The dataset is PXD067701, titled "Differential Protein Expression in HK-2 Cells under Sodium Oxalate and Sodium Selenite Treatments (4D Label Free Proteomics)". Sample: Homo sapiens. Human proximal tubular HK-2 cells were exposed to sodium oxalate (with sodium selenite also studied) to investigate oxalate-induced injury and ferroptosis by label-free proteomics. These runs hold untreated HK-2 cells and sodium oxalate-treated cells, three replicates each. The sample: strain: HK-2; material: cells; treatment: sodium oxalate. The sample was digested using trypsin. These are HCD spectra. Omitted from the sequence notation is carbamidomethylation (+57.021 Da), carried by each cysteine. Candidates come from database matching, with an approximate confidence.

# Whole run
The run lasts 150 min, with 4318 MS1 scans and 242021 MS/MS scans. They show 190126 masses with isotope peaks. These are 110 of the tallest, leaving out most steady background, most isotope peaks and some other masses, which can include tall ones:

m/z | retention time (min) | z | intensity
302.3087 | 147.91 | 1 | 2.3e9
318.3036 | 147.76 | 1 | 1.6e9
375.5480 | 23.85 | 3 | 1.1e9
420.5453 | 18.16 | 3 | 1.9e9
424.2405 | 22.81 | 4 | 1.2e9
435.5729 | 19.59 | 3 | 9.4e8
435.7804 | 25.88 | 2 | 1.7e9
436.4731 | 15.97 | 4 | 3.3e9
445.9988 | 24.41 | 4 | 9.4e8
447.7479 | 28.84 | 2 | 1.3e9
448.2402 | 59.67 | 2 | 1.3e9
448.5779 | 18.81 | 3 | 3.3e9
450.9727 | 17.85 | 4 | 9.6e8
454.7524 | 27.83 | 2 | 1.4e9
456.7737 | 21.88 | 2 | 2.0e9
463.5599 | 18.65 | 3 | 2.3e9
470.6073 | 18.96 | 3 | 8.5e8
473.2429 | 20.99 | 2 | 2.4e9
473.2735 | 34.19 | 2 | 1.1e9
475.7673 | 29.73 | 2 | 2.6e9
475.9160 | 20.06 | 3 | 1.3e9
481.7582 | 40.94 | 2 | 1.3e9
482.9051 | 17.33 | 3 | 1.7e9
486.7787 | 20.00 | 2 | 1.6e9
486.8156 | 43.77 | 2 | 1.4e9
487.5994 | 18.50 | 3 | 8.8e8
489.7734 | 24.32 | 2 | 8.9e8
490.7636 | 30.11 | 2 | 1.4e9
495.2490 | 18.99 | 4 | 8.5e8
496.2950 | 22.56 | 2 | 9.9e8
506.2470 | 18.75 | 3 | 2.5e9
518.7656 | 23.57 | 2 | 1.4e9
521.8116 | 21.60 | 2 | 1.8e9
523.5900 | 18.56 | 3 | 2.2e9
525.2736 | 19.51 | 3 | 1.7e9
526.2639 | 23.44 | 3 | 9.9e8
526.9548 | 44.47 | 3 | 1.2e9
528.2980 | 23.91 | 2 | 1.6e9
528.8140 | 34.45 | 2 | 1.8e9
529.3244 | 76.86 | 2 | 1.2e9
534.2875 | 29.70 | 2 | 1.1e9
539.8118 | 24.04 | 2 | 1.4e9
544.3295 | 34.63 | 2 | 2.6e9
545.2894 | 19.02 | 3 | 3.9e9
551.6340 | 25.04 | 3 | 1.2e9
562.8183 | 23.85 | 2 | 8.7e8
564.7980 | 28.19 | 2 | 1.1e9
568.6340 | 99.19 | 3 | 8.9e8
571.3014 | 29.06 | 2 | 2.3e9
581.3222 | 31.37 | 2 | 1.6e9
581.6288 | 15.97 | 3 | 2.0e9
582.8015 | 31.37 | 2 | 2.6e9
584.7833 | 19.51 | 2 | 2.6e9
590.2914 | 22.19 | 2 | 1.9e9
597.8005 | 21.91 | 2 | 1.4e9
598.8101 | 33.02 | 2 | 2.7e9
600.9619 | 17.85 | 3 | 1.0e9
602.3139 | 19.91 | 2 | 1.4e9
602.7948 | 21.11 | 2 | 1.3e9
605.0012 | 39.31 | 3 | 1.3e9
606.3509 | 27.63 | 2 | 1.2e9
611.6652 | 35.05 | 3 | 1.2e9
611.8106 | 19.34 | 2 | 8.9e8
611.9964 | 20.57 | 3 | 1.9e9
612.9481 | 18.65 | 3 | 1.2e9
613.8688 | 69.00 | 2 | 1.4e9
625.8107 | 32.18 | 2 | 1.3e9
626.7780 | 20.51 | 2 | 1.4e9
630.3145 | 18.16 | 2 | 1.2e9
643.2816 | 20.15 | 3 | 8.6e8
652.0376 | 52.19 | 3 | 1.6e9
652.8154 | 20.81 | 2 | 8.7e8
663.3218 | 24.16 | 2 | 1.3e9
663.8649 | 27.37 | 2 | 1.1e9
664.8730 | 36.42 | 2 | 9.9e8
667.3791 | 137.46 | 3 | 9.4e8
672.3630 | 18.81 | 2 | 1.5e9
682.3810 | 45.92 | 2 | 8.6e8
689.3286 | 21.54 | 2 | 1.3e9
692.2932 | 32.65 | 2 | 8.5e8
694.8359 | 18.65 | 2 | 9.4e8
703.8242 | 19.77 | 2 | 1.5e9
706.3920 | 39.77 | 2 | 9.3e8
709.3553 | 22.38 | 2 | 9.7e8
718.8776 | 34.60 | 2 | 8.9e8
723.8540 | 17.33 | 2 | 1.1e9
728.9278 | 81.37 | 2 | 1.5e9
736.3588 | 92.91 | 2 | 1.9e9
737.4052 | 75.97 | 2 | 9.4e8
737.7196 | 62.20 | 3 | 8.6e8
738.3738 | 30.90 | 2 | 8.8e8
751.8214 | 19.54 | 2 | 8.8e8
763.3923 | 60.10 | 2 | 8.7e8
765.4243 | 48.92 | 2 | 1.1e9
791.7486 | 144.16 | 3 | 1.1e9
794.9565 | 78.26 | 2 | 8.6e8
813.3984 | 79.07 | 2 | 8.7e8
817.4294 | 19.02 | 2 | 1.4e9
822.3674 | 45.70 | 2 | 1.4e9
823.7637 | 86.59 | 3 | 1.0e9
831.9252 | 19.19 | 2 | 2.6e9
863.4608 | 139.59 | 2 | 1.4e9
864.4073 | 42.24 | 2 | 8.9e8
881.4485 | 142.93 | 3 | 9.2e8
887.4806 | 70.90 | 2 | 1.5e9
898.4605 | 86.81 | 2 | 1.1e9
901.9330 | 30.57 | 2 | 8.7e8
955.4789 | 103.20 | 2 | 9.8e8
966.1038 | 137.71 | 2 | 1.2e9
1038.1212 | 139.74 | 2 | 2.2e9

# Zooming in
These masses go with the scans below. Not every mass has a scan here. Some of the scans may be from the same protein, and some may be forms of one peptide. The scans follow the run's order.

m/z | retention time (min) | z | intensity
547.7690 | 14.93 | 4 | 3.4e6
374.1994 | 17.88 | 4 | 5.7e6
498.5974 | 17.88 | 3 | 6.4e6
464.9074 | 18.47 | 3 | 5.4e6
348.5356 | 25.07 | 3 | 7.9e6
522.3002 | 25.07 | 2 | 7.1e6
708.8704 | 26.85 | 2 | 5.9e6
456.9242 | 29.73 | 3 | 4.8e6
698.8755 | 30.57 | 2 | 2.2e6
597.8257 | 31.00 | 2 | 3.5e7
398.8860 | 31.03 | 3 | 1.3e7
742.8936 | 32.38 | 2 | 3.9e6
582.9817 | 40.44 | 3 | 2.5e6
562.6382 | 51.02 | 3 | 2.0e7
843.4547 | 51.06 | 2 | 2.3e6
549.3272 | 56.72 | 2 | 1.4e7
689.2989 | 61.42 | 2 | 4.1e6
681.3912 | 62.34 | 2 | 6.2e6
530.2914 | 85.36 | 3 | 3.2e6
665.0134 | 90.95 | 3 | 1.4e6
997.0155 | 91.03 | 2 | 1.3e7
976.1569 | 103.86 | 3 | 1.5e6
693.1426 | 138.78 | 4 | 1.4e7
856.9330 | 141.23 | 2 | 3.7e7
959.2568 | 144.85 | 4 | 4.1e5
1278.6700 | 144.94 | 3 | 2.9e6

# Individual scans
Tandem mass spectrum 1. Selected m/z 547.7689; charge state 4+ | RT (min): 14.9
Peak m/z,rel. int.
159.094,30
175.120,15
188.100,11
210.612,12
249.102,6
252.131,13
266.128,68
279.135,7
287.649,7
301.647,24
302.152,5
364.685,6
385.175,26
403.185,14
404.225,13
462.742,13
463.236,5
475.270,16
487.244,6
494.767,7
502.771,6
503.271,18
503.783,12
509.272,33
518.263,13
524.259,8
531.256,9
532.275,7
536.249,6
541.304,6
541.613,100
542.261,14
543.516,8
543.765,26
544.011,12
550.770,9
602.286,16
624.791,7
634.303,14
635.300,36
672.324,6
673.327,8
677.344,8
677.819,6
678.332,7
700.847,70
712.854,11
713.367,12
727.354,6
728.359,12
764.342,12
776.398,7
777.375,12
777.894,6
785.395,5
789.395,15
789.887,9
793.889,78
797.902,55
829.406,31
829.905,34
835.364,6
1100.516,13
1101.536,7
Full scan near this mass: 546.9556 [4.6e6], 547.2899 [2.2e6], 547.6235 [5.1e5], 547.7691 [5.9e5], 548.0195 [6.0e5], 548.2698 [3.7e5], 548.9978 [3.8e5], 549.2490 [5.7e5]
Marked peaks: {"y1 +R": 175.12, "y3 +TQ": 404.23, "y4 +A": 475.27, "y5 +C": 635.30, "y6 +E": 764.34, "y7 +A": 835.36, "y10 +PPA": 1100.52, "y10(2+)": 550.77, "y12(2+) +SR": 672.32, "y13(2+) +G": 700.85, "y14(2+) +W": 793.89, "y15(2+) +A": 829.41, "b2 +HQ": 266.13, "b3 +H": 403.19, "b4 +Q": 531.26, "b5 +A": 602.29, "b5(2+)": 301.65, "b12(2+)": 677.34, "b13(2+) +A": 712.85, "b14(2+) +E": 777.38, "y10-17(2+)": 542.26, "b2-17": 249.10, "b3-18": 385.18, "b9-17(2+)": 536.25, "precursor-17(4+)": 543.52, "WGSR internal": 487.24, "imm(W)": 159.09, "y15(2+) 13C": 829.91}
Candidates:
* HQHQAWGSRPPAAECATQR - very strong, 99%
Source protein: Phenylalanine--tRNA ligase, mitochondrial (FARS2, O95363)

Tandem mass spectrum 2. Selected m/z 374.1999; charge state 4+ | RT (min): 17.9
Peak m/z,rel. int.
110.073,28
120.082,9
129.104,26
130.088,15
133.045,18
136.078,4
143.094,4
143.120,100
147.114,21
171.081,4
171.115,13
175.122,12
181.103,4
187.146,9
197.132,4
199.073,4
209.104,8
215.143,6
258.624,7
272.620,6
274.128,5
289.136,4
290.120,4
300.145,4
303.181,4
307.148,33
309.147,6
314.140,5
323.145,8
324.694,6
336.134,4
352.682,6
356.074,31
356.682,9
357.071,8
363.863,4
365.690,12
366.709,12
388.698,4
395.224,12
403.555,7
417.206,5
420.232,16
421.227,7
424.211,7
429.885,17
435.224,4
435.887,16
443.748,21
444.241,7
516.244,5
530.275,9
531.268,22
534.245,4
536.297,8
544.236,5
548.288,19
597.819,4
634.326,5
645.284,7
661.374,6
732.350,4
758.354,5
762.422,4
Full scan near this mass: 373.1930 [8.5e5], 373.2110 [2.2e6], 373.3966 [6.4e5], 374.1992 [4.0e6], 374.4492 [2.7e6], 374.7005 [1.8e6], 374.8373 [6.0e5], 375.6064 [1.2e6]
Marked peaks: {"y1 +K": 147.11, "y2 +C": 307.15, "y3 +I": 420.23, "y4 +Q": 548.29, "y5 +I": 661.37, "y6 +T": 762.42, "y10(2+)": 597.82, "b2 +GL": 171.12, "b7": 732.35, "b8(2+) +T": 417.21, "y1-18": 129.10, "y1-17": 130.09, "y2-17": 290.12, "y4-17": 531.27, "b6-18(2+)": 289.14, "a2": 143.12, "TI-28 internal": 187.15, "TI-18 internal": 197.13, "HA internal": 209.10, "TI internal": 215.14, "imm(H)": 110.07, "imm(C(cam))": 133.05}
Candidates:
* GLESHAHTIQICK - very strong, 99%
Source protein: ATP-binding cassette sub-family F member 1 (ABCF1, Q8NE71)

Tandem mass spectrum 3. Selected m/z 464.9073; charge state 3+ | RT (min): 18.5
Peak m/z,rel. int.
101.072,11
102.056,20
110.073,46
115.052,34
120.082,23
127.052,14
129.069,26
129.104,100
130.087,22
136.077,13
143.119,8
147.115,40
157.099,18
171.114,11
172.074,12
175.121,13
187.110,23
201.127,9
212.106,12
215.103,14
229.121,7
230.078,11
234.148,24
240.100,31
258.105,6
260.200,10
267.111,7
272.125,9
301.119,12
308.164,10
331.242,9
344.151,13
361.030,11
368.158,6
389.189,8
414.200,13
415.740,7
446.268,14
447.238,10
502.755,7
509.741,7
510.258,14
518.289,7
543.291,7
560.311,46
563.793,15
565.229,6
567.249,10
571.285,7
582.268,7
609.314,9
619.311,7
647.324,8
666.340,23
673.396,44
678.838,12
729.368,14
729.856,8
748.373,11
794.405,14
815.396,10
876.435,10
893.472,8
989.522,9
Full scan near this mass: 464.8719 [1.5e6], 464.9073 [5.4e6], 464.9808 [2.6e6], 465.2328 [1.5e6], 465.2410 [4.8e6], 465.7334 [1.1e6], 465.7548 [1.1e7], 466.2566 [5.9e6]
Marked peaks: {"y1 +R": 175.12, "y5": 609.31, "y6 +G": 666.34, "y7 +Q": 794.41, "y8 +V": 893.47, "y8(2+)": 447.24, "b2 +GV": 157.10, "b3 +D": 272.13, "y7-17(2+)": 389.19, "y8-17": 876.44, "y9-18(2+)": 502.76, "a2": 129.10, "DVE internal": 344.15, "imm(Q)": 101.07, "imm(E)": 102.06, "imm(H)": 110.07}
Candidates:
* GVDVEVQGPHEAR - very strong, 99%
Source protein: Helicase MOV-10 (MOV10, Q9HCE1)

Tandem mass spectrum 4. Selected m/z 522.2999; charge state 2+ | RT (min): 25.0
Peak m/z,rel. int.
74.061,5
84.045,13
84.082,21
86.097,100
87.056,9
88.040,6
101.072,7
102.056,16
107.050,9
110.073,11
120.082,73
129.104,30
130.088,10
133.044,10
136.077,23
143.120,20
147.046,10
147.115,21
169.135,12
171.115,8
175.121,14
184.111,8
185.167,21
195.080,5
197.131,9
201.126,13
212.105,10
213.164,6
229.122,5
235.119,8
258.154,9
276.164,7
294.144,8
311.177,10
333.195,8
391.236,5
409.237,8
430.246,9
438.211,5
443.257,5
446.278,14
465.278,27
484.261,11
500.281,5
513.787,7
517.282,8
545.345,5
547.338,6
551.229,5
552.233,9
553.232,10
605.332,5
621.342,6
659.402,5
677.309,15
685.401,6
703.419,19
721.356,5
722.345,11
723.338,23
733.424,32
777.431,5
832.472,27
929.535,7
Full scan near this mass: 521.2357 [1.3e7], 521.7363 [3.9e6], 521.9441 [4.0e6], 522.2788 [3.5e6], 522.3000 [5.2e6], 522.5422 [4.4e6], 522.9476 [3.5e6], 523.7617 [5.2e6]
Marked peaks: {"y1 +K": 147.12, "y3 +PF": 391.24, "y4 +R": 547.34, "y5 +W": 733.42, "y6 +V": 832.47, "y7 +P": 929.54, "y7(2+)": 465.28, "b2 +NP": 212.11, "b3 +V": 311.18, "y1-18": 129.10, "y1-17": 130.09, "b2-17": 195.08, "b3-17": 294.14, "a1": 87.06, "a2": 184.11, "precursor-17(2+)": 513.79, "imm(K-17)": 84.08, "imm(F)": 120.08}
Candidates:
* NPVWRPFK - very strong, 99%
Source protein: Copine-3 (CPNE3, O75131)

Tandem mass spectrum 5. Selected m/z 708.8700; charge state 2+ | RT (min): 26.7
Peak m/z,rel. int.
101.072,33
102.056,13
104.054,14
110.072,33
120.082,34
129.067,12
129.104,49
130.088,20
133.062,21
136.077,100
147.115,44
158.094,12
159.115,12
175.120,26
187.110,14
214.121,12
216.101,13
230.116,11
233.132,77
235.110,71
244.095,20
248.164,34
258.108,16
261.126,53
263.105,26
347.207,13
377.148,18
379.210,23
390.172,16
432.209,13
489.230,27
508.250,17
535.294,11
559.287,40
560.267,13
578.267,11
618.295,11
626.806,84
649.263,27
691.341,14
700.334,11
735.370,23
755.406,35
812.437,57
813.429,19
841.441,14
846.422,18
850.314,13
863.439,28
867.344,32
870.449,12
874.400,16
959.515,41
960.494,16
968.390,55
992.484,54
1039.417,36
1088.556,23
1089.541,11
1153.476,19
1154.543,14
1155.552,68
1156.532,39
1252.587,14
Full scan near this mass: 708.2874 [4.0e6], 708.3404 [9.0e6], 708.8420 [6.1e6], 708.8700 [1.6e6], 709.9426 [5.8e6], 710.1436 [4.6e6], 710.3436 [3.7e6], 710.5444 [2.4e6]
Marked peaks: {"y1 +R": 175.12, "y3 +TA": 347.21, "y5 +PD": 559.29, "y7 +PV": 755.41, "y8 +G": 812.44, "y9 +F": 959.52, "y10 +E": 1088.56, "y1-17": 158.09, "b11-17": 1154.54, "imm(Q)": 101.07, "imm(E)": 102.06, "imm(F)": 120.08}
Candidates:
* VTQEFGPVPDTAR - very strong, 99%
Source protein: Aconitate hydratase, mitochondrial (ACO2, Q99798)

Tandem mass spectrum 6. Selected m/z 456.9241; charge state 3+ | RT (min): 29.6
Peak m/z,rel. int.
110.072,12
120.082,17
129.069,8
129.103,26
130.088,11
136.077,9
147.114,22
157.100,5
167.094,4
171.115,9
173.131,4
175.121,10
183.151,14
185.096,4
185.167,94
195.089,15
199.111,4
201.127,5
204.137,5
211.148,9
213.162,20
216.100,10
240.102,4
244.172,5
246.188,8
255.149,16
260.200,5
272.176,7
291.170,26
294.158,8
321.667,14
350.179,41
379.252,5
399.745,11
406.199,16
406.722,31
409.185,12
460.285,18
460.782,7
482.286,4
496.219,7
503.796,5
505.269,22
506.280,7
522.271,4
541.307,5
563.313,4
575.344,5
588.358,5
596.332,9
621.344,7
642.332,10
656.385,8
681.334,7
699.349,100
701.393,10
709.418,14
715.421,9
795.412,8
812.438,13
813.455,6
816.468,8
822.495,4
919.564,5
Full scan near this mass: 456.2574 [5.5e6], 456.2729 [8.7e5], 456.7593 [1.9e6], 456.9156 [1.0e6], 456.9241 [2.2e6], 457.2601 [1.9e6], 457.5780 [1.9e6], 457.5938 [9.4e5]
Marked peaks: {"y1 +R": 175.12, "y4 +HVA": 482.29, "y5 +N": 596.33, "y6 +I": 709.42, "y7 +I": 822.50, "y8 +P": 919.56, "y8(2+)": 460.29, "y9(2+) +S": 503.80, "b2 +TN": 216.10, "b6-18": 642.33, "imm(H)": 110.07, "imm(F)": 120.08}
Candidates:
* TNFSPIINHVAR - strong, 90%
Source protein: Copine-3 (CPNE3, O75131)

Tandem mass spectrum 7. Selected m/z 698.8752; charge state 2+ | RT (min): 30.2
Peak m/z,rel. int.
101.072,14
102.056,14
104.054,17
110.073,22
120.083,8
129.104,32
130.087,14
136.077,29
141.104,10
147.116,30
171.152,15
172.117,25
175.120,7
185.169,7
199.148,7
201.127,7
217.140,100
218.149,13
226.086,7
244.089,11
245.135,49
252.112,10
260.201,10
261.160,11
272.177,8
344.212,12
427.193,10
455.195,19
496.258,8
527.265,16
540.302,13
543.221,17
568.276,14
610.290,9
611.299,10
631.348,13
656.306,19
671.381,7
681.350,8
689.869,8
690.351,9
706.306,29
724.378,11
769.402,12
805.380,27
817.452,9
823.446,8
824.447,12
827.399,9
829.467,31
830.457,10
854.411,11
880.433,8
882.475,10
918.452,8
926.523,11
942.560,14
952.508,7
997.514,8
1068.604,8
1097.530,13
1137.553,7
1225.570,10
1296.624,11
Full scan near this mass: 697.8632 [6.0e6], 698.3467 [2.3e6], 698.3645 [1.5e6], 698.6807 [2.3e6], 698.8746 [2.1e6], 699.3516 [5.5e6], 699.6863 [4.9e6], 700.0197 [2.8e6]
Marked peaks: {"y1 +K": 147.12, "y2 +L": 260.20, "y6": 671.38, "y8 +SA": 829.47, "y9 +I": 942.56, "y10(2+) +H": 540.30, "b4": 455.20, "b5 +I": 568.28, "b9": 854.41, "b11 +PW": 1137.55, "y1-18": 129.10, "y1-17": 130.09, "precursor-18(2+)": 689.87, "precursor-17(2+)": 690.35, "imm(H)": 110.07}
Candidates:
* TTDHISAAGPWLK - very strong, 99%
Source protein: Aconitate hydratase, mitochondrial (ACO2, Q99798)

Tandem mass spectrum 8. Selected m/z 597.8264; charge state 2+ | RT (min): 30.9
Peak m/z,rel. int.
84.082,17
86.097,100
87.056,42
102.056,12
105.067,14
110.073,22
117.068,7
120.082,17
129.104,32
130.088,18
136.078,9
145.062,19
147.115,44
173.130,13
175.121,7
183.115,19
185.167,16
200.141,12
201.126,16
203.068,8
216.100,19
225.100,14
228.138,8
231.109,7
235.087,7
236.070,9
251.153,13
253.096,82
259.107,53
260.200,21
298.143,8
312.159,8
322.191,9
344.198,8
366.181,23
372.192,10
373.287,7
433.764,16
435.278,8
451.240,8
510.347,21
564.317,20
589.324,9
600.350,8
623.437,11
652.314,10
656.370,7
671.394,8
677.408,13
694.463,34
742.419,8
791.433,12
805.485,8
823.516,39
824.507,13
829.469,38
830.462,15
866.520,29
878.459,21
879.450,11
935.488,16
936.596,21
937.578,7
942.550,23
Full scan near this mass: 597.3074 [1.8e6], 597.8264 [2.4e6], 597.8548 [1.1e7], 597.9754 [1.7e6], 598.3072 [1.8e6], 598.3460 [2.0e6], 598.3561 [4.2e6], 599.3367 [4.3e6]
Relative to scan 7, this peptide measures about 202.10 Da lighter. Shared peaks include that scan's y1, y2, y6, y8 and y9. Moved by the same mass: that scan's b4 to 253.10 (b2 here), b5 to 366.18 (b3 here), b9 to 652.31 (b7 here).
Marked peaks: {"y1 +K": 147.12, "y2 +L": 260.20, "y5 +GPW": 600.35, "y6 +A": 671.39, "y8 +SA": 829.47, "y9 +I": 942.55, "b2 +DH": 253.10, "b3 +I": 366.18, "b7": 652.31, "y1-18": 129.10, "y1-17": 130.09, "b2-18": 235.09, "a2": 225.10, "imm(K-17)": 84.08, "imm(L/I)": 86.10, "imm(H)": 110.07}
Candidates:
* DHISAAGPWLK - very strong, 99%
Source protein: Aconitate hydratase, mitochondrial (ACO2, Q99798)

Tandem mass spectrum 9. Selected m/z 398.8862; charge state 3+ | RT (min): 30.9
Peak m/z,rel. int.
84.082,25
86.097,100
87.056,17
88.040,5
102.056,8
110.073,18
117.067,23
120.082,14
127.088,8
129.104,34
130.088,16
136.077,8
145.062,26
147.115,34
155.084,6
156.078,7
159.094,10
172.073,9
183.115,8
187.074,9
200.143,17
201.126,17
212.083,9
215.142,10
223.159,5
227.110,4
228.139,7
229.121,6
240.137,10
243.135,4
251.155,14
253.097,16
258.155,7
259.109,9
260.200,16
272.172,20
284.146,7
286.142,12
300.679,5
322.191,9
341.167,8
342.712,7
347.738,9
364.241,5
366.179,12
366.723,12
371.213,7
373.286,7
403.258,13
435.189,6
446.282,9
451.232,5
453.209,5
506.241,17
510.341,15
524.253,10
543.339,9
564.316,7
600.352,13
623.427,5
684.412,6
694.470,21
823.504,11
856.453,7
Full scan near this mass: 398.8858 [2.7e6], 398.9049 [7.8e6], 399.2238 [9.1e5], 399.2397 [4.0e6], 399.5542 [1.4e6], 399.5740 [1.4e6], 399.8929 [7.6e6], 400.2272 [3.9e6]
The same neutral mass as scan 8, at another charge and at about the same time. Recurring here: that scan's b2, b3, y1, y2 and y5.
Marked peaks: {"y1 +K": 147.12, "y2 +L": 260.20, "y3 +W": 446.28, "y4 +P": 543.34, "y4(2+)": 272.17, "y5 +G": 600.35, "y5(2+)": 300.68, "b2 +DH": 253.10, "b3 +I": 366.18, "b4 +S": 453.21, "b4(2+)": 227.11, "b5 +A": 524.25, "y1-18": 129.10, "y1-17": 130.09, "b5-18": 506.24, "a1": 88.04, "GPW internal": 341.17, "imm(K-17)": 84.08, "imm(L/I)": 86.10, "imm(H)": 110.07, "imm(W)": 159.09}
Candidates:
* DHISAAGPWLK - very strong, 99%
Source protein: Aconitate hydratase, mitochondrial (ACO2, Q99798)

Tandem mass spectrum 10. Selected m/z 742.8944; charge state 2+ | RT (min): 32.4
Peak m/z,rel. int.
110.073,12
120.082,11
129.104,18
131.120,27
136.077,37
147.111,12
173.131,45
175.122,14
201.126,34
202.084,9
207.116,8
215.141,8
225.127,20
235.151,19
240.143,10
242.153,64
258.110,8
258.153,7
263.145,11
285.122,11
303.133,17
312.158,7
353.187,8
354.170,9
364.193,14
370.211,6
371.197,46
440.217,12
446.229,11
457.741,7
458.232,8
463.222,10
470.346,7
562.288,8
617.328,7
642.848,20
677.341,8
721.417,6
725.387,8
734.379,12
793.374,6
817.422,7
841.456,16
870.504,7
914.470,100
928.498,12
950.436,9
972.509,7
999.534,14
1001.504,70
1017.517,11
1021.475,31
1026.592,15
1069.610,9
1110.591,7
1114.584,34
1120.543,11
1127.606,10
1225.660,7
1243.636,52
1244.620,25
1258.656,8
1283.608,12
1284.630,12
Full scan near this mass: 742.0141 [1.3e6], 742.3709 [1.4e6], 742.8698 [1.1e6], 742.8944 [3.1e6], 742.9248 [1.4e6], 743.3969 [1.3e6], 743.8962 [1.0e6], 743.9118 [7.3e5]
Marked peaks: {"y1 +R": 175.12, "y5": 617.33, "y7 +AE": 817.42, "y8 +P": 914.47, "y8(2+)": 457.74, "y9 +S": 1001.50, "y10 +L": 1114.58, "y11 +E": 1243.64, "b2 +LQ": 242.15, "b3 +E": 371.20, "y12-18(2+)": 677.34, "b2-17": 225.13, "b3-18": 353.19, "b3-17": 354.17, "precursor-17(2+)": 734.38, "LS-28 internal": 173.13, "LS internal": 201.13, "QE internal": 258.11, "QELS internal": 458.23}
Candidates:
* LQELSPAEEEALR - very strong, 99%
Source protein: 4-hydroxy-2-oxoglutarate aldolase, mitochondrial (HOGA1, Q86XE5)

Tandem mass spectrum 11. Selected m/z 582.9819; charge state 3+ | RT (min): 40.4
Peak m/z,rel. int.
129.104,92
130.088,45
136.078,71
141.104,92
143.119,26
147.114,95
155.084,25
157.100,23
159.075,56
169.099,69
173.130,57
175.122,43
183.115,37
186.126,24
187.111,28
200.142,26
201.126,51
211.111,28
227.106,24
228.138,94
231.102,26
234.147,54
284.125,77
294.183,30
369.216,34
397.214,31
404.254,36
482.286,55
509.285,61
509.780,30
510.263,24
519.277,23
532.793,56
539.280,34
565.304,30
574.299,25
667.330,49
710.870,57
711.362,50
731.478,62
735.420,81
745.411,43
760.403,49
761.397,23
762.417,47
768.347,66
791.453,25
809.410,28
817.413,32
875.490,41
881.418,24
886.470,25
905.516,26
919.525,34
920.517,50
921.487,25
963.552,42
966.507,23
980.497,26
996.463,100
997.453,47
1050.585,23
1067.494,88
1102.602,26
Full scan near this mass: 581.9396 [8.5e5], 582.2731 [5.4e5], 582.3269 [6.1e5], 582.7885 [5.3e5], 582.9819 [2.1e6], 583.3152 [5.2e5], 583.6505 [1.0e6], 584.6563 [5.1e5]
Marked peaks: {"y1 +K": 147.11, "y2 +S": 234.15, "y4 +IG": 404.25, "y5 +D": 519.28, "y7 +DK": 762.42, "y8 +L": 875.49, "y10 +NL": 1102.60, "y12(2+) +CA": 667.33, "y13(2+) +S": 710.87, "y14(2+) +V": 760.40, "y15(2+) +N": 817.41, "b2 +LN": 228.14, "y1-18": 129.10, "y1-17": 130.09, "b2-17": 211.11, "b4-17": 397.21, "a2": 200.14}
Candidates:
* LNVSCANLLDKDIGSK - very strong, 99%
Source protein: Copine-3 (CPNE3, O75131)

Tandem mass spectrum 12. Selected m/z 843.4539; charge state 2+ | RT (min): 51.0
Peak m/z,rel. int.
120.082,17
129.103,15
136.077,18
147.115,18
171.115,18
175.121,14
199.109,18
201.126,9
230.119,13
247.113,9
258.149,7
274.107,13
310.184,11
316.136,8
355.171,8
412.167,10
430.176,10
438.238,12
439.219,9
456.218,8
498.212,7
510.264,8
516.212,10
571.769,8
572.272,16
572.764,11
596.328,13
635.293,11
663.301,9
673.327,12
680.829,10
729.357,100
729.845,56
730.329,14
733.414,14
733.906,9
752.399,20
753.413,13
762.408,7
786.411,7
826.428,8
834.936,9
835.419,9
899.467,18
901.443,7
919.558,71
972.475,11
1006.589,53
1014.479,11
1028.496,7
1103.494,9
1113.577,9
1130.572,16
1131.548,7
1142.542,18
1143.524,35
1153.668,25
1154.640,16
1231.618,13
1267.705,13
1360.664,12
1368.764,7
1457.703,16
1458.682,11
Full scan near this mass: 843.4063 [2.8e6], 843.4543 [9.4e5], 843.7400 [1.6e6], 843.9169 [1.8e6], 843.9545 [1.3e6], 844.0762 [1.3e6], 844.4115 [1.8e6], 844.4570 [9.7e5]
Compared with scan 6, the neutral mass is about 317.14 Da heavier. Shared peaks include scan 6's y1, y5 and y8.
Marked peaks: {"y1 +R": 175.12, "y5": 596.33, "y8 +PII": 919.56, "y9 +S": 1006.59, "y10 +F": 1153.67, "y11 +N": 1267.71, "y12 +T": 1368.76, "y13(2+) +P": 733.41, "y14-17(2+)": 753.41, "b5-17": 516.21, "precursor-17(2+)": 834.94, "imm(F)": 120.08, "imm(Y)": 136.08}
Candidates:
* YGPTNFSPIINHVAR - very strong, 99%
Source protein: Copine-3 (CPNE3, O75131)

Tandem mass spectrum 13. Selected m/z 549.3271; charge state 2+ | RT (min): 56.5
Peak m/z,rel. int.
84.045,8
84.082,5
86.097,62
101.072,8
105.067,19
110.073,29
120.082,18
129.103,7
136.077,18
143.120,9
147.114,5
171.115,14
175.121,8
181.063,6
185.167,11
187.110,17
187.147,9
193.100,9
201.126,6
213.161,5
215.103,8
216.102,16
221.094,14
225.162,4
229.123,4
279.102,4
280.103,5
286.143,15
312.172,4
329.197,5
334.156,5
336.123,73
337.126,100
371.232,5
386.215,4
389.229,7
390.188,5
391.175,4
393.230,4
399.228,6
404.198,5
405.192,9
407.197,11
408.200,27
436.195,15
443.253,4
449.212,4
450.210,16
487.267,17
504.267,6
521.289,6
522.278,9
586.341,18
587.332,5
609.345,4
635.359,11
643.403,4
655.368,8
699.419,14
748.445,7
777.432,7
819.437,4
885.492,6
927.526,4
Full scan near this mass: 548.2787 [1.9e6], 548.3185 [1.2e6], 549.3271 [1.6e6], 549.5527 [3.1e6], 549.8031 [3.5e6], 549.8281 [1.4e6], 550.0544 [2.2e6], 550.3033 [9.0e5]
Marked peaks: {"y1 +R": 175.12, "y3 +PG": 329.20, "y5 +GT": 487.27, "y6 +V": 586.34, "y7 +L": 699.42, "y9 +DI": 927.53, "b2 +GI": 171.12, "b3 +D": 286.14, "b4 +I": 399.23, "y3-17": 312.17, "a2": 143.12, "a4": 371.23, "imm(L/I)": 86.10}
Candidates:
* GIDILVGTPGR - very strong, 99%
Source protein: Nucleolar RNA helicase 2 (DDX21, Q9NR30) (or a close relative)

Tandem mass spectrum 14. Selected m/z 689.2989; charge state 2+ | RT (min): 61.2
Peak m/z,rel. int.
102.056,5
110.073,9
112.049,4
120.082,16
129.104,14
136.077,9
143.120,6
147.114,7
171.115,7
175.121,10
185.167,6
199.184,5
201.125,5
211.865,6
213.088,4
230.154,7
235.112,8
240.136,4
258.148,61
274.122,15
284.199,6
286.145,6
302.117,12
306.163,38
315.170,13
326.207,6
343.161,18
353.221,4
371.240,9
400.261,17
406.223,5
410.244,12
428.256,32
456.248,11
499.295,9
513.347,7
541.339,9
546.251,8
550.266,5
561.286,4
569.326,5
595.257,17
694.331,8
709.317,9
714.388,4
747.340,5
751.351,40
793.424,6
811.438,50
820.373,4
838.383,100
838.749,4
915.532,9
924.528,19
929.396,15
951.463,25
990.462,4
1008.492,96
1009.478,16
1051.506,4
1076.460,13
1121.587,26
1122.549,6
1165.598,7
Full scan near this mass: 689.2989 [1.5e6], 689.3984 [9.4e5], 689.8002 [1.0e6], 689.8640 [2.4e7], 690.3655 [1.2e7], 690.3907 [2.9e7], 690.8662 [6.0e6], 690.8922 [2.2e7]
Marked peaks: {"y1 +R": 175.12, "y5": 546.25, "y6 +Y": 709.32, "y8 +GY": 929.40, "y9 +F": 1076.46, "b2 +DW": 302.12, "a2": 274.12, "imm(F)": 120.08, "imm(Y)": 136.08}
Candidates:
* DWFGYYGGPCR - moderate, 75%
Source protein: 4-hydroxy-2-oxoglutarate aldolase, mitochondrial (HOGA1, Q86XE5), if the peptide is right

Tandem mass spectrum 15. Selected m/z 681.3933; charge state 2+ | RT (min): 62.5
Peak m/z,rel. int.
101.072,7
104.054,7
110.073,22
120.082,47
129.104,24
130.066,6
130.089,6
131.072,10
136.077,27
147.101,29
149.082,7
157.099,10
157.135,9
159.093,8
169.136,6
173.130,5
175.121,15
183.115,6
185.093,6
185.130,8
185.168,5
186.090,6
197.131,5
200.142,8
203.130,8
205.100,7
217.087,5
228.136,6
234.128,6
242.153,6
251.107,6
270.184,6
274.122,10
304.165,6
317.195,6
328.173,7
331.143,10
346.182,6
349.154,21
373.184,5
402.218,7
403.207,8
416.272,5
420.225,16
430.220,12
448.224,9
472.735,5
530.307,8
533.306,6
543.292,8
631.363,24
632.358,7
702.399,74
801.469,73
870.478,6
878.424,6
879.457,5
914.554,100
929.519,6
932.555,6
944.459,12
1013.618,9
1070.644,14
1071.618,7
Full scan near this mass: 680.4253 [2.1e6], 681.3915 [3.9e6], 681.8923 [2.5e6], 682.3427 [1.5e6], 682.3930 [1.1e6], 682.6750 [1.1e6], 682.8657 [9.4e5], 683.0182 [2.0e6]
Marked peaks: {"y1 +R": 175.12, "y3 +AA": 317.20, "y4 +V": 416.27, "y5 +N": 530.31, "y6 +T": 631.36, "y7 +A": 702.40, "y8 +V": 801.47, "y9 +L": 914.55, "y10 +V": 1013.62, "y11 +G": 1070.64, "b4": 349.15, "b5 +V": 448.22, "b3-18": 274.12, "b4-18": 331.14, "b5-18": 430.22, "b6-18": 543.29, "a5": 420.23, "GV-28 internal": 129.10, "GV internal": 157.10, "FG internal": 205.10, "VAA internal": 242.15, "GVL internal": 270.18, "imm(F)": 120.08}
Candidates:
* GSFGVLVATNVAAR - very strong, 99%
Source protein: Nucleolar RNA helicase 2 (DDX21, Q9NR30)

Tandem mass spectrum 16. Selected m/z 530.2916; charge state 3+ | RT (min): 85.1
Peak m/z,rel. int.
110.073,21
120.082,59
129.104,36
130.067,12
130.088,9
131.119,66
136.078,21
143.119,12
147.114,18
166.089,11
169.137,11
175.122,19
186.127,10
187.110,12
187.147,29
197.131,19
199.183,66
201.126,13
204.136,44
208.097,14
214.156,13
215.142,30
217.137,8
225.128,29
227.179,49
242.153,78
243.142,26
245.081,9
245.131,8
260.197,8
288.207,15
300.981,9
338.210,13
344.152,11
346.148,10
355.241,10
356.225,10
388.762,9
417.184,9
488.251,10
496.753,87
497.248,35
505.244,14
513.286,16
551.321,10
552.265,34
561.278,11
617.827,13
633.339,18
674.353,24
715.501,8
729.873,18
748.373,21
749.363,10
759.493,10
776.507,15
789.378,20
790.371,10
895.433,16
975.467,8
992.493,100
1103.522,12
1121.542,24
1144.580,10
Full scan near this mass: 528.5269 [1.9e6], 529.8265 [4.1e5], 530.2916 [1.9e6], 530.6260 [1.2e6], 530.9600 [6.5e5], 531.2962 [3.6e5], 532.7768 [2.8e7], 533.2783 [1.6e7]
Marked peaks: {"y1 +K": 147.11, "y2 +G": 204.14, "y4 +WD": 505.24, "y5 +K": 633.34, "y6 +D": 748.37, "y7 +F": 895.43, "y8 +P": 992.49, "y8(2+)": 496.75, "y9 +E": 1121.54, "y9(2+)": 561.28, "y11(2+) +LL": 674.35, "b2 +LQ": 242.15, "b3 +L": 355.24, "y1-18": 129.10, "y1-17": 130.09, "y2-18": 186.13, "y2-17": 187.11, "y8-17": 975.47, "y9-18": 1103.52, "y9-18(2+)": 552.27, "y12-17(2+)": 729.87, "b2-17": 225.13, "b3-17": 338.21, "a2": 214.16, "LL-28 internal": 199.18, "PF-28 internal": 217.14, "LL internal": 227.18, "PF internal": 245.13, "imm(F)": 120.08}
Candidates:
* LQLLEPFDKWDGK - very strong, 99%
Source protein: Aconitate hydratase, mitochondrial (ACO2, Q99798)

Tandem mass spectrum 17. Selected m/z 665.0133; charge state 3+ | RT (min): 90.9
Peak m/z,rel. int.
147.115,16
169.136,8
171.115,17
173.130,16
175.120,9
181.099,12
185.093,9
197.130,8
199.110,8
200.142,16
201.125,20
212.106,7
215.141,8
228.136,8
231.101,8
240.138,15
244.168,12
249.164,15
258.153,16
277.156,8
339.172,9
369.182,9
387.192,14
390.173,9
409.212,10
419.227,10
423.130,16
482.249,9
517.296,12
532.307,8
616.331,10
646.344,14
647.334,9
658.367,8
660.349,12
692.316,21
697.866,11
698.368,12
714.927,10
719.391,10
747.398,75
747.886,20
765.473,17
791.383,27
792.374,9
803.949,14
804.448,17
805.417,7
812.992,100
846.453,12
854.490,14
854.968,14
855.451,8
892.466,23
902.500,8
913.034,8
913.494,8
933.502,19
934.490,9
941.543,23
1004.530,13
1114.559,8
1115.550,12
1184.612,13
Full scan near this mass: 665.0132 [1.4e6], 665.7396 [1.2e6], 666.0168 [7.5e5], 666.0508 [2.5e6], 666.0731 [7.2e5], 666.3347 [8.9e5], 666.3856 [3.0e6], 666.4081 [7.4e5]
Marked peaks: {"y1 +K": 147.12, "y4 +IQE": 517.30, "y5 +E": 646.34, "y6 +T": 747.40, "y7 +V": 846.45, "y8 +S": 933.50, "y9 +A": 1004.53, "b2 +LG": 171.12, "b6": 692.32, "b7 +V": 791.38, "y3-17": 387.19, "y11-18": 1184.61}
Candidates:
* LGVCFDVPTASVTEIQEK - very strong, 99%
Source protein: Nucleolar RNA helicase 2 (DDX21, Q9NR30)

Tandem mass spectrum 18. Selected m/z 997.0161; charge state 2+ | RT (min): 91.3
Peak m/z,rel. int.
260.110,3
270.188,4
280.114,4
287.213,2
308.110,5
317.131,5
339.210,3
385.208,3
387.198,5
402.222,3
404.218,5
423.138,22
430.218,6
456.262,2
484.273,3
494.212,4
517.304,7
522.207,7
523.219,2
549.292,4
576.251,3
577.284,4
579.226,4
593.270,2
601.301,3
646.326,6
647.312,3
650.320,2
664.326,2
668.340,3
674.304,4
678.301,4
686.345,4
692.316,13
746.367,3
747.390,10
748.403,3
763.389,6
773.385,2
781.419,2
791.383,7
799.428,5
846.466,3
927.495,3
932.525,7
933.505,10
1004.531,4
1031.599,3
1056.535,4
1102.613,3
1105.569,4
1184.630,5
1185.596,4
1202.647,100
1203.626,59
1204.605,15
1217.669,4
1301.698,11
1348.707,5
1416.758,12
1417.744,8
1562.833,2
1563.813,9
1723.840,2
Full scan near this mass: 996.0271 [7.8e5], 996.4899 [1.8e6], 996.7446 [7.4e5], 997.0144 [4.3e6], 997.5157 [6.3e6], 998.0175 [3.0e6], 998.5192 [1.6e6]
Same neutral mass as scan 17, at another charge and at about the same time. Recurring here: scan 17's b6, b7, y4, y6, y7, y8 and y9.
Marked peaks: {"y3 +QEK": 404.22, "y4 +I": 517.30, "y6 +TE": 747.39, "y7 +V": 846.47, "y8 +S": 933.51, "y9 +A": 1004.53, "y10 +T": 1105.57, "y11 +P": 1202.65, "y12 +V": 1301.70, "y13 +D": 1416.76, "y14 +F": 1563.81, "y15 +C": 1723.84, "b3 +LGV": 270.19, "b4 +C": 430.22, "b5 +F": 577.28, "b6 +D": 692.32, "b7 +V": 791.38, "y3-17": 387.20, "y11-18": 1184.63, "y11-17": 1185.60, "y14-18(2+)": 773.39, "b6-18": 674.30, "a4": 402.22, "a5": 549.29, "a7": 763.39, "VC internal": 260.11, "CF-28 internal": 280.11, "CF internal": 308.11, "GVC internal": 317.13, "CFD internal": 423.14, "VCFD internal": 522.21}
Candidates:
* LGVCFDVPTASVTEIQEK - very strong, 99%
Source protein: Nucleolar RNA helicase 2 (DDX21, Q9NR30)

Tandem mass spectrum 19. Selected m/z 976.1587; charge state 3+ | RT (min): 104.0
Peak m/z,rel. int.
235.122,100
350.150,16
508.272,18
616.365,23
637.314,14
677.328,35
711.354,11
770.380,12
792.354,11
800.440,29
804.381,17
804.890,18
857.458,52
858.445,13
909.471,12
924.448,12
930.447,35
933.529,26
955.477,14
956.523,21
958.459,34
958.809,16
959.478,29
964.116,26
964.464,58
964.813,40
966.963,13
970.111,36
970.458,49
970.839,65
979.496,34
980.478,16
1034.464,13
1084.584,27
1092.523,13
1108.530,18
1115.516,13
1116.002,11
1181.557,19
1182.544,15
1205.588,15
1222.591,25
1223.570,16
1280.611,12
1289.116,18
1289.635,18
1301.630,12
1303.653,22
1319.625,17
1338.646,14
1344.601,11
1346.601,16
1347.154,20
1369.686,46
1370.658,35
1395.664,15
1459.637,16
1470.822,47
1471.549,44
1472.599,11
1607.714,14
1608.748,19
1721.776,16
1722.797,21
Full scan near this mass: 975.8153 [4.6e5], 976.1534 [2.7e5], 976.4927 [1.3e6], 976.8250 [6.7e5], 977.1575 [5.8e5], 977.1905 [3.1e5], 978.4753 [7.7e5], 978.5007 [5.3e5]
Marked peaks: {"y3 +WFR": 508.27, "y4 +E": 637.31, "y7 +TQI": 979.50, "y8 +E": 1108.53, "y9 +N(deam)": 1223.57, "y10 +F": 1370.66, "y12 +HT": 1608.75, "y12(2+)": 804.89, "y13 +N": 1722.80, "y21(2+)": 1289.64, "b2 +HP": 235.12, "y9-18": 1205.59, "y21-18(2+)": 1280.61, "b12-17": 1301.63, "b14-17(2+)": 770.38, "precursor-17(3+)": 970.46}
Candidates:
* HPNGTQETILLNHTFN(deam)ETQIEWFR - moderate, 65%
* HPN(deam)GTQETILLNHTFNETQIEWFR - very weak, 5%
* HPNGTQETILLN(deam)HTFNETQIEWFR - very weak, 5%
* HPNGTQETILLNHTFNETQ(deam)IEWFR - very weak, 5%
Source protein: Aconitate hydratase, mitochondrial (ACO2, Q99798)

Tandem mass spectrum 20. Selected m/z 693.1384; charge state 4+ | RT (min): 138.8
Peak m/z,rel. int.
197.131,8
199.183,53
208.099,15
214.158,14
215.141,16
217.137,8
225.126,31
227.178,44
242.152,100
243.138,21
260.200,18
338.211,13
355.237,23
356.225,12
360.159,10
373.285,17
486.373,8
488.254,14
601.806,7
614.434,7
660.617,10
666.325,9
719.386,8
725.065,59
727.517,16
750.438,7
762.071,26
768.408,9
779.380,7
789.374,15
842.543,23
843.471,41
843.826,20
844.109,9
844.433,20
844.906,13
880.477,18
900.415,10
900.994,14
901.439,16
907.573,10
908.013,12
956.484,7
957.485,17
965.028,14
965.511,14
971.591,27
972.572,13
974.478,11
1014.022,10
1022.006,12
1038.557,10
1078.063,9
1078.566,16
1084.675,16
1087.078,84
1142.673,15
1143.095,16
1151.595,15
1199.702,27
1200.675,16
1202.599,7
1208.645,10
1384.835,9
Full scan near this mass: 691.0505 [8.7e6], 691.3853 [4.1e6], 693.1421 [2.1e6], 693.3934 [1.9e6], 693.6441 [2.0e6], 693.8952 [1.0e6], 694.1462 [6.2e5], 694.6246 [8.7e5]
Against scan 16, the neutral mass is about 1180.67 Da heavier. The peaks in common include that scan's b2 and b3. Shifted by that mass, divided by the ion's charge: that scan's y2 to 1384.84 (y12 here), y8(2+) to 1087.08 (y18(2+) here), y9(2+) to 1151.60 (y19(2+) here).
Marked peaks: {"y2 +IK": 260.20, "y3 +L": 373.29, "y4 +I": 486.37, "y5 +Q": 614.43, "y6 +L": 727.52, "y7 +D": 842.54, "y8 +E": 971.59, "y9 +L": 1084.68, "y10 +D": 1199.70, "y12 +GK": 1384.84, "y13(2+) +D": 750.44, "y14(2+) +W": 843.47, "y16(2+) +DK": 965.03, "y17(2+) +F": 1038.56, "y18(2+) +P": 1087.08, "y18(3+)": 725.07, "y19(2+) +E": 1151.60, "b2 +LQ": 242.15, "b3 +L": 355.24, "b17(2+)": 1022.01, "b18(2+) +L": 1078.57, "b18(3+)": 719.39, "b19(3+) +Q": 762.07, "y19-17(2+)": 1143.10, "b2-17": 225.13, "b3-17": 338.21, "a2": 214.16, "LL-28 internal": 199.18, "LE-28 internal": 215.14, "LL internal": 227.18, "LE internal": 243.14, "LLE internal": 356.23, "PFD internal": 360.16, "PFDK internal": 488.25}
Candidates:
* LQLLEPFDKWDGKDLEDLQILIK - strong, 90%
Source protein: Aconitate hydratase, mitochondrial (ACO2, Q99798)

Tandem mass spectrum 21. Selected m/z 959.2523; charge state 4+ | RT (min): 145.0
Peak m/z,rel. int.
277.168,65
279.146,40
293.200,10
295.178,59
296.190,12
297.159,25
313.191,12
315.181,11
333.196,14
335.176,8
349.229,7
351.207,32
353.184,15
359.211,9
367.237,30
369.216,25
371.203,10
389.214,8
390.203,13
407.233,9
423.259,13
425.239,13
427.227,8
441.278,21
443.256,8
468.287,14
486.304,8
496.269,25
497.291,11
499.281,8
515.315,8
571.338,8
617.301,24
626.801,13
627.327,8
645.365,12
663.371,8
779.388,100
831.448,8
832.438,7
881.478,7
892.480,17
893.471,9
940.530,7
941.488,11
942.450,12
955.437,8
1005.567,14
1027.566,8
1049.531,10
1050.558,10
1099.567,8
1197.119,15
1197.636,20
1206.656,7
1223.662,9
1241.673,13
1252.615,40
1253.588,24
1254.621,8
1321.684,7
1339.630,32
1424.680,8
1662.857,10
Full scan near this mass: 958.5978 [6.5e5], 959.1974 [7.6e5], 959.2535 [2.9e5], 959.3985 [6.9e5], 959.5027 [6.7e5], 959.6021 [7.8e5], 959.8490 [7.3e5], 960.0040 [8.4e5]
Marked peaks: {"y3 +PSR": 359.21, "y4 +H": 496.27, "y7 +PAD": 779.39, "y7(2+)": 390.20, "y8 +I": 892.48, "y9 +L": 1005.57, "y18(2+)": 1049.53, "y21(2+) +PVV": 1197.12, "y25(3+)": 941.49, "b8-18": 831.45, "b13-17": 1424.68}
Candidates:
* FGTPLFSVYDNLSPVVTTWQNFDSLLIPADHPSR - weak, 60%
Source protein: Phenylalanine--tRNA ligase, mitochondrial (FARS2, O95363), if the peptide is right

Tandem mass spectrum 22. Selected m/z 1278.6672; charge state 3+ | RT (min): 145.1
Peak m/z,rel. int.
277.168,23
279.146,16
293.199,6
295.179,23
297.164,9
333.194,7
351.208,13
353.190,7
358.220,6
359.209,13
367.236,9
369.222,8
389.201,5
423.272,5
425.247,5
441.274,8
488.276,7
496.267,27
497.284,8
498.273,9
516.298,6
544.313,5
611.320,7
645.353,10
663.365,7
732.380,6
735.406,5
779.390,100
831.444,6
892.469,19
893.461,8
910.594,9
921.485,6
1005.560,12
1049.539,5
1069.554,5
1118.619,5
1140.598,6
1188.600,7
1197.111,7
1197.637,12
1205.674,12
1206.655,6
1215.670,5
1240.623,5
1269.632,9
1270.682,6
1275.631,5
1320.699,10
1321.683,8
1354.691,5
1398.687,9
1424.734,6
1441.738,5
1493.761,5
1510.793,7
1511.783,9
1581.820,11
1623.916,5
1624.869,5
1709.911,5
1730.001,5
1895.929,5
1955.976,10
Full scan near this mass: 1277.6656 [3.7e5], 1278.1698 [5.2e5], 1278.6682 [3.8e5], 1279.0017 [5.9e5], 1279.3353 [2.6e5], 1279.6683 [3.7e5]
Marked peaks: {"y3 +PSR": 359.21, "y4 +H": 496.27, "y7 +PAD": 779.39, "y8 +I": 892.47, "y9 +L": 1005.56, "y10 +L": 1118.62, "y11 +S": 1205.67, "y12 +D": 1320.70, "y14 +NF": 1581.82, "y16 +WQ": 1895.93, "y18(2+) +TT": 1049.54, "y21(2+) +PVV": 1197.11, "y22(2+) +S": 1240.62, "b6": 663.37, "b12": 1354.69, "b13 +S": 1441.74, "y21-17(2+)": 1188.60, "b5-18": 498.27, "b6-18": 645.35, "b7-18": 732.38, "b8-18": 831.44}
Candidates:
* FGTPLFSVYDNLSPVVTTWQNFDSLLIPADHPSR - strong, 90%
Source protein: Phenylalanine--tRNA ligase, mitochondrial (FARS2, O95363)

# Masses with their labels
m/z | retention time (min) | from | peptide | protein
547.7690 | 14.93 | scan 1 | HQHQAWGSRPPAAECATQR | FARS2
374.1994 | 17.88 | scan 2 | GLESHAHTIQICK | ABCF1
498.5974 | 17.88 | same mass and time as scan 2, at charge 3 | GLESHAHTIQICK | ABCF1
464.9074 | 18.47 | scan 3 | GVDVEVQGPHEAR | MOV10
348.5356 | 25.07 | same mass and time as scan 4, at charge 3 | NPVWRPFK | CPNE3
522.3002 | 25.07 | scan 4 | NPVWRPFK | CPNE3
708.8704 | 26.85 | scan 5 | VTQEFGPVPDTAR | ACO2
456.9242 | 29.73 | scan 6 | TNFSPIINHVAR | CPNE3
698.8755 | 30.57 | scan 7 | TTDHISAAGPWLK | ACO2
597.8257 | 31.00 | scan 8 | DHISAAGPWLK | ACO2
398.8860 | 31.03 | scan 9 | DHISAAGPWLK | ACO2
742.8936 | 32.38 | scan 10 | LQELSPAEEEALR | HOGA1
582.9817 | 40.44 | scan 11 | LNVSCANLLDKDIGSK | CPNE3
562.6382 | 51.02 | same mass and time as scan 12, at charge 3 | YGPTNFSPIINHVAR | CPNE3
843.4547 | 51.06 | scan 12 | YGPTNFSPIINHVAR | CPNE3
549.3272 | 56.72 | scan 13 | GIDILVGTPGR | DDX21 (or a close relative)
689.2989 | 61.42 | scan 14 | DWFGYYGGPCR (uncertain) | HOGA1, if the peptide is right
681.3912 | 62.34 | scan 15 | GSFGVLVATNVAAR | DDX21
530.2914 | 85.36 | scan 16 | LQLLEPFDKWDGK | ACO2
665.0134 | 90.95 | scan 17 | LGVCFDVPTASVTEIQEK | DDX21
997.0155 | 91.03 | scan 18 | LGVCFDVPTASVTEIQEK | DDX21
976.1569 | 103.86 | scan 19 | HPNGTQETILLNHTFN(deam)ETQIEWFR (site uncertain) | ACO2
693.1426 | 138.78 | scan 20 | LQLLEPFDKWDGKDLEDLQILIK | ACO2
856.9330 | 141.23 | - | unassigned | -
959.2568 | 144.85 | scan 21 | FGTPLFSVYDNLSPVVTTWQNFDSLLIPADHPSR (uncertain) | FARS2, if the peptide is right
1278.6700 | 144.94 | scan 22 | FGTPLFSVYDNLSPVVTTWQNFDSLLIPADHPSR | FARS2

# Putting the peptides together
- Scans 1 and 22: 2 peptides of Phenylalanine--tRNA ligase, mitochondrial (FARS2, O95363). These scans cover residues 27-45 and 105-138 of its 451 residues. Scan 21 may belong here too.
- Scans 4, 6, 11 and 12: 4 peptides of Copine-3 (CPNE3, O75131). These scans cover residues 11-26, 188-195 and 392-406 of its 537 residues.
- Scans 5, 7, 8, 9, 16, 19 and 20: 6 peptides of Aconitate hydratase, mitochondrial (ACO2, Q99798). These scans cover residues 565-587, 593-605, 636-648 and 744-767 of its 780 residues.
- Scans 13, 15, 17 and 18: 3 peptides of Nucleolar RNA helicase 2 (DDX21, Q9NR30). These scans cover residues 308-318, 486-499 and 679-696 of its 783 residues. 1 of the peptides could also come from a close relative.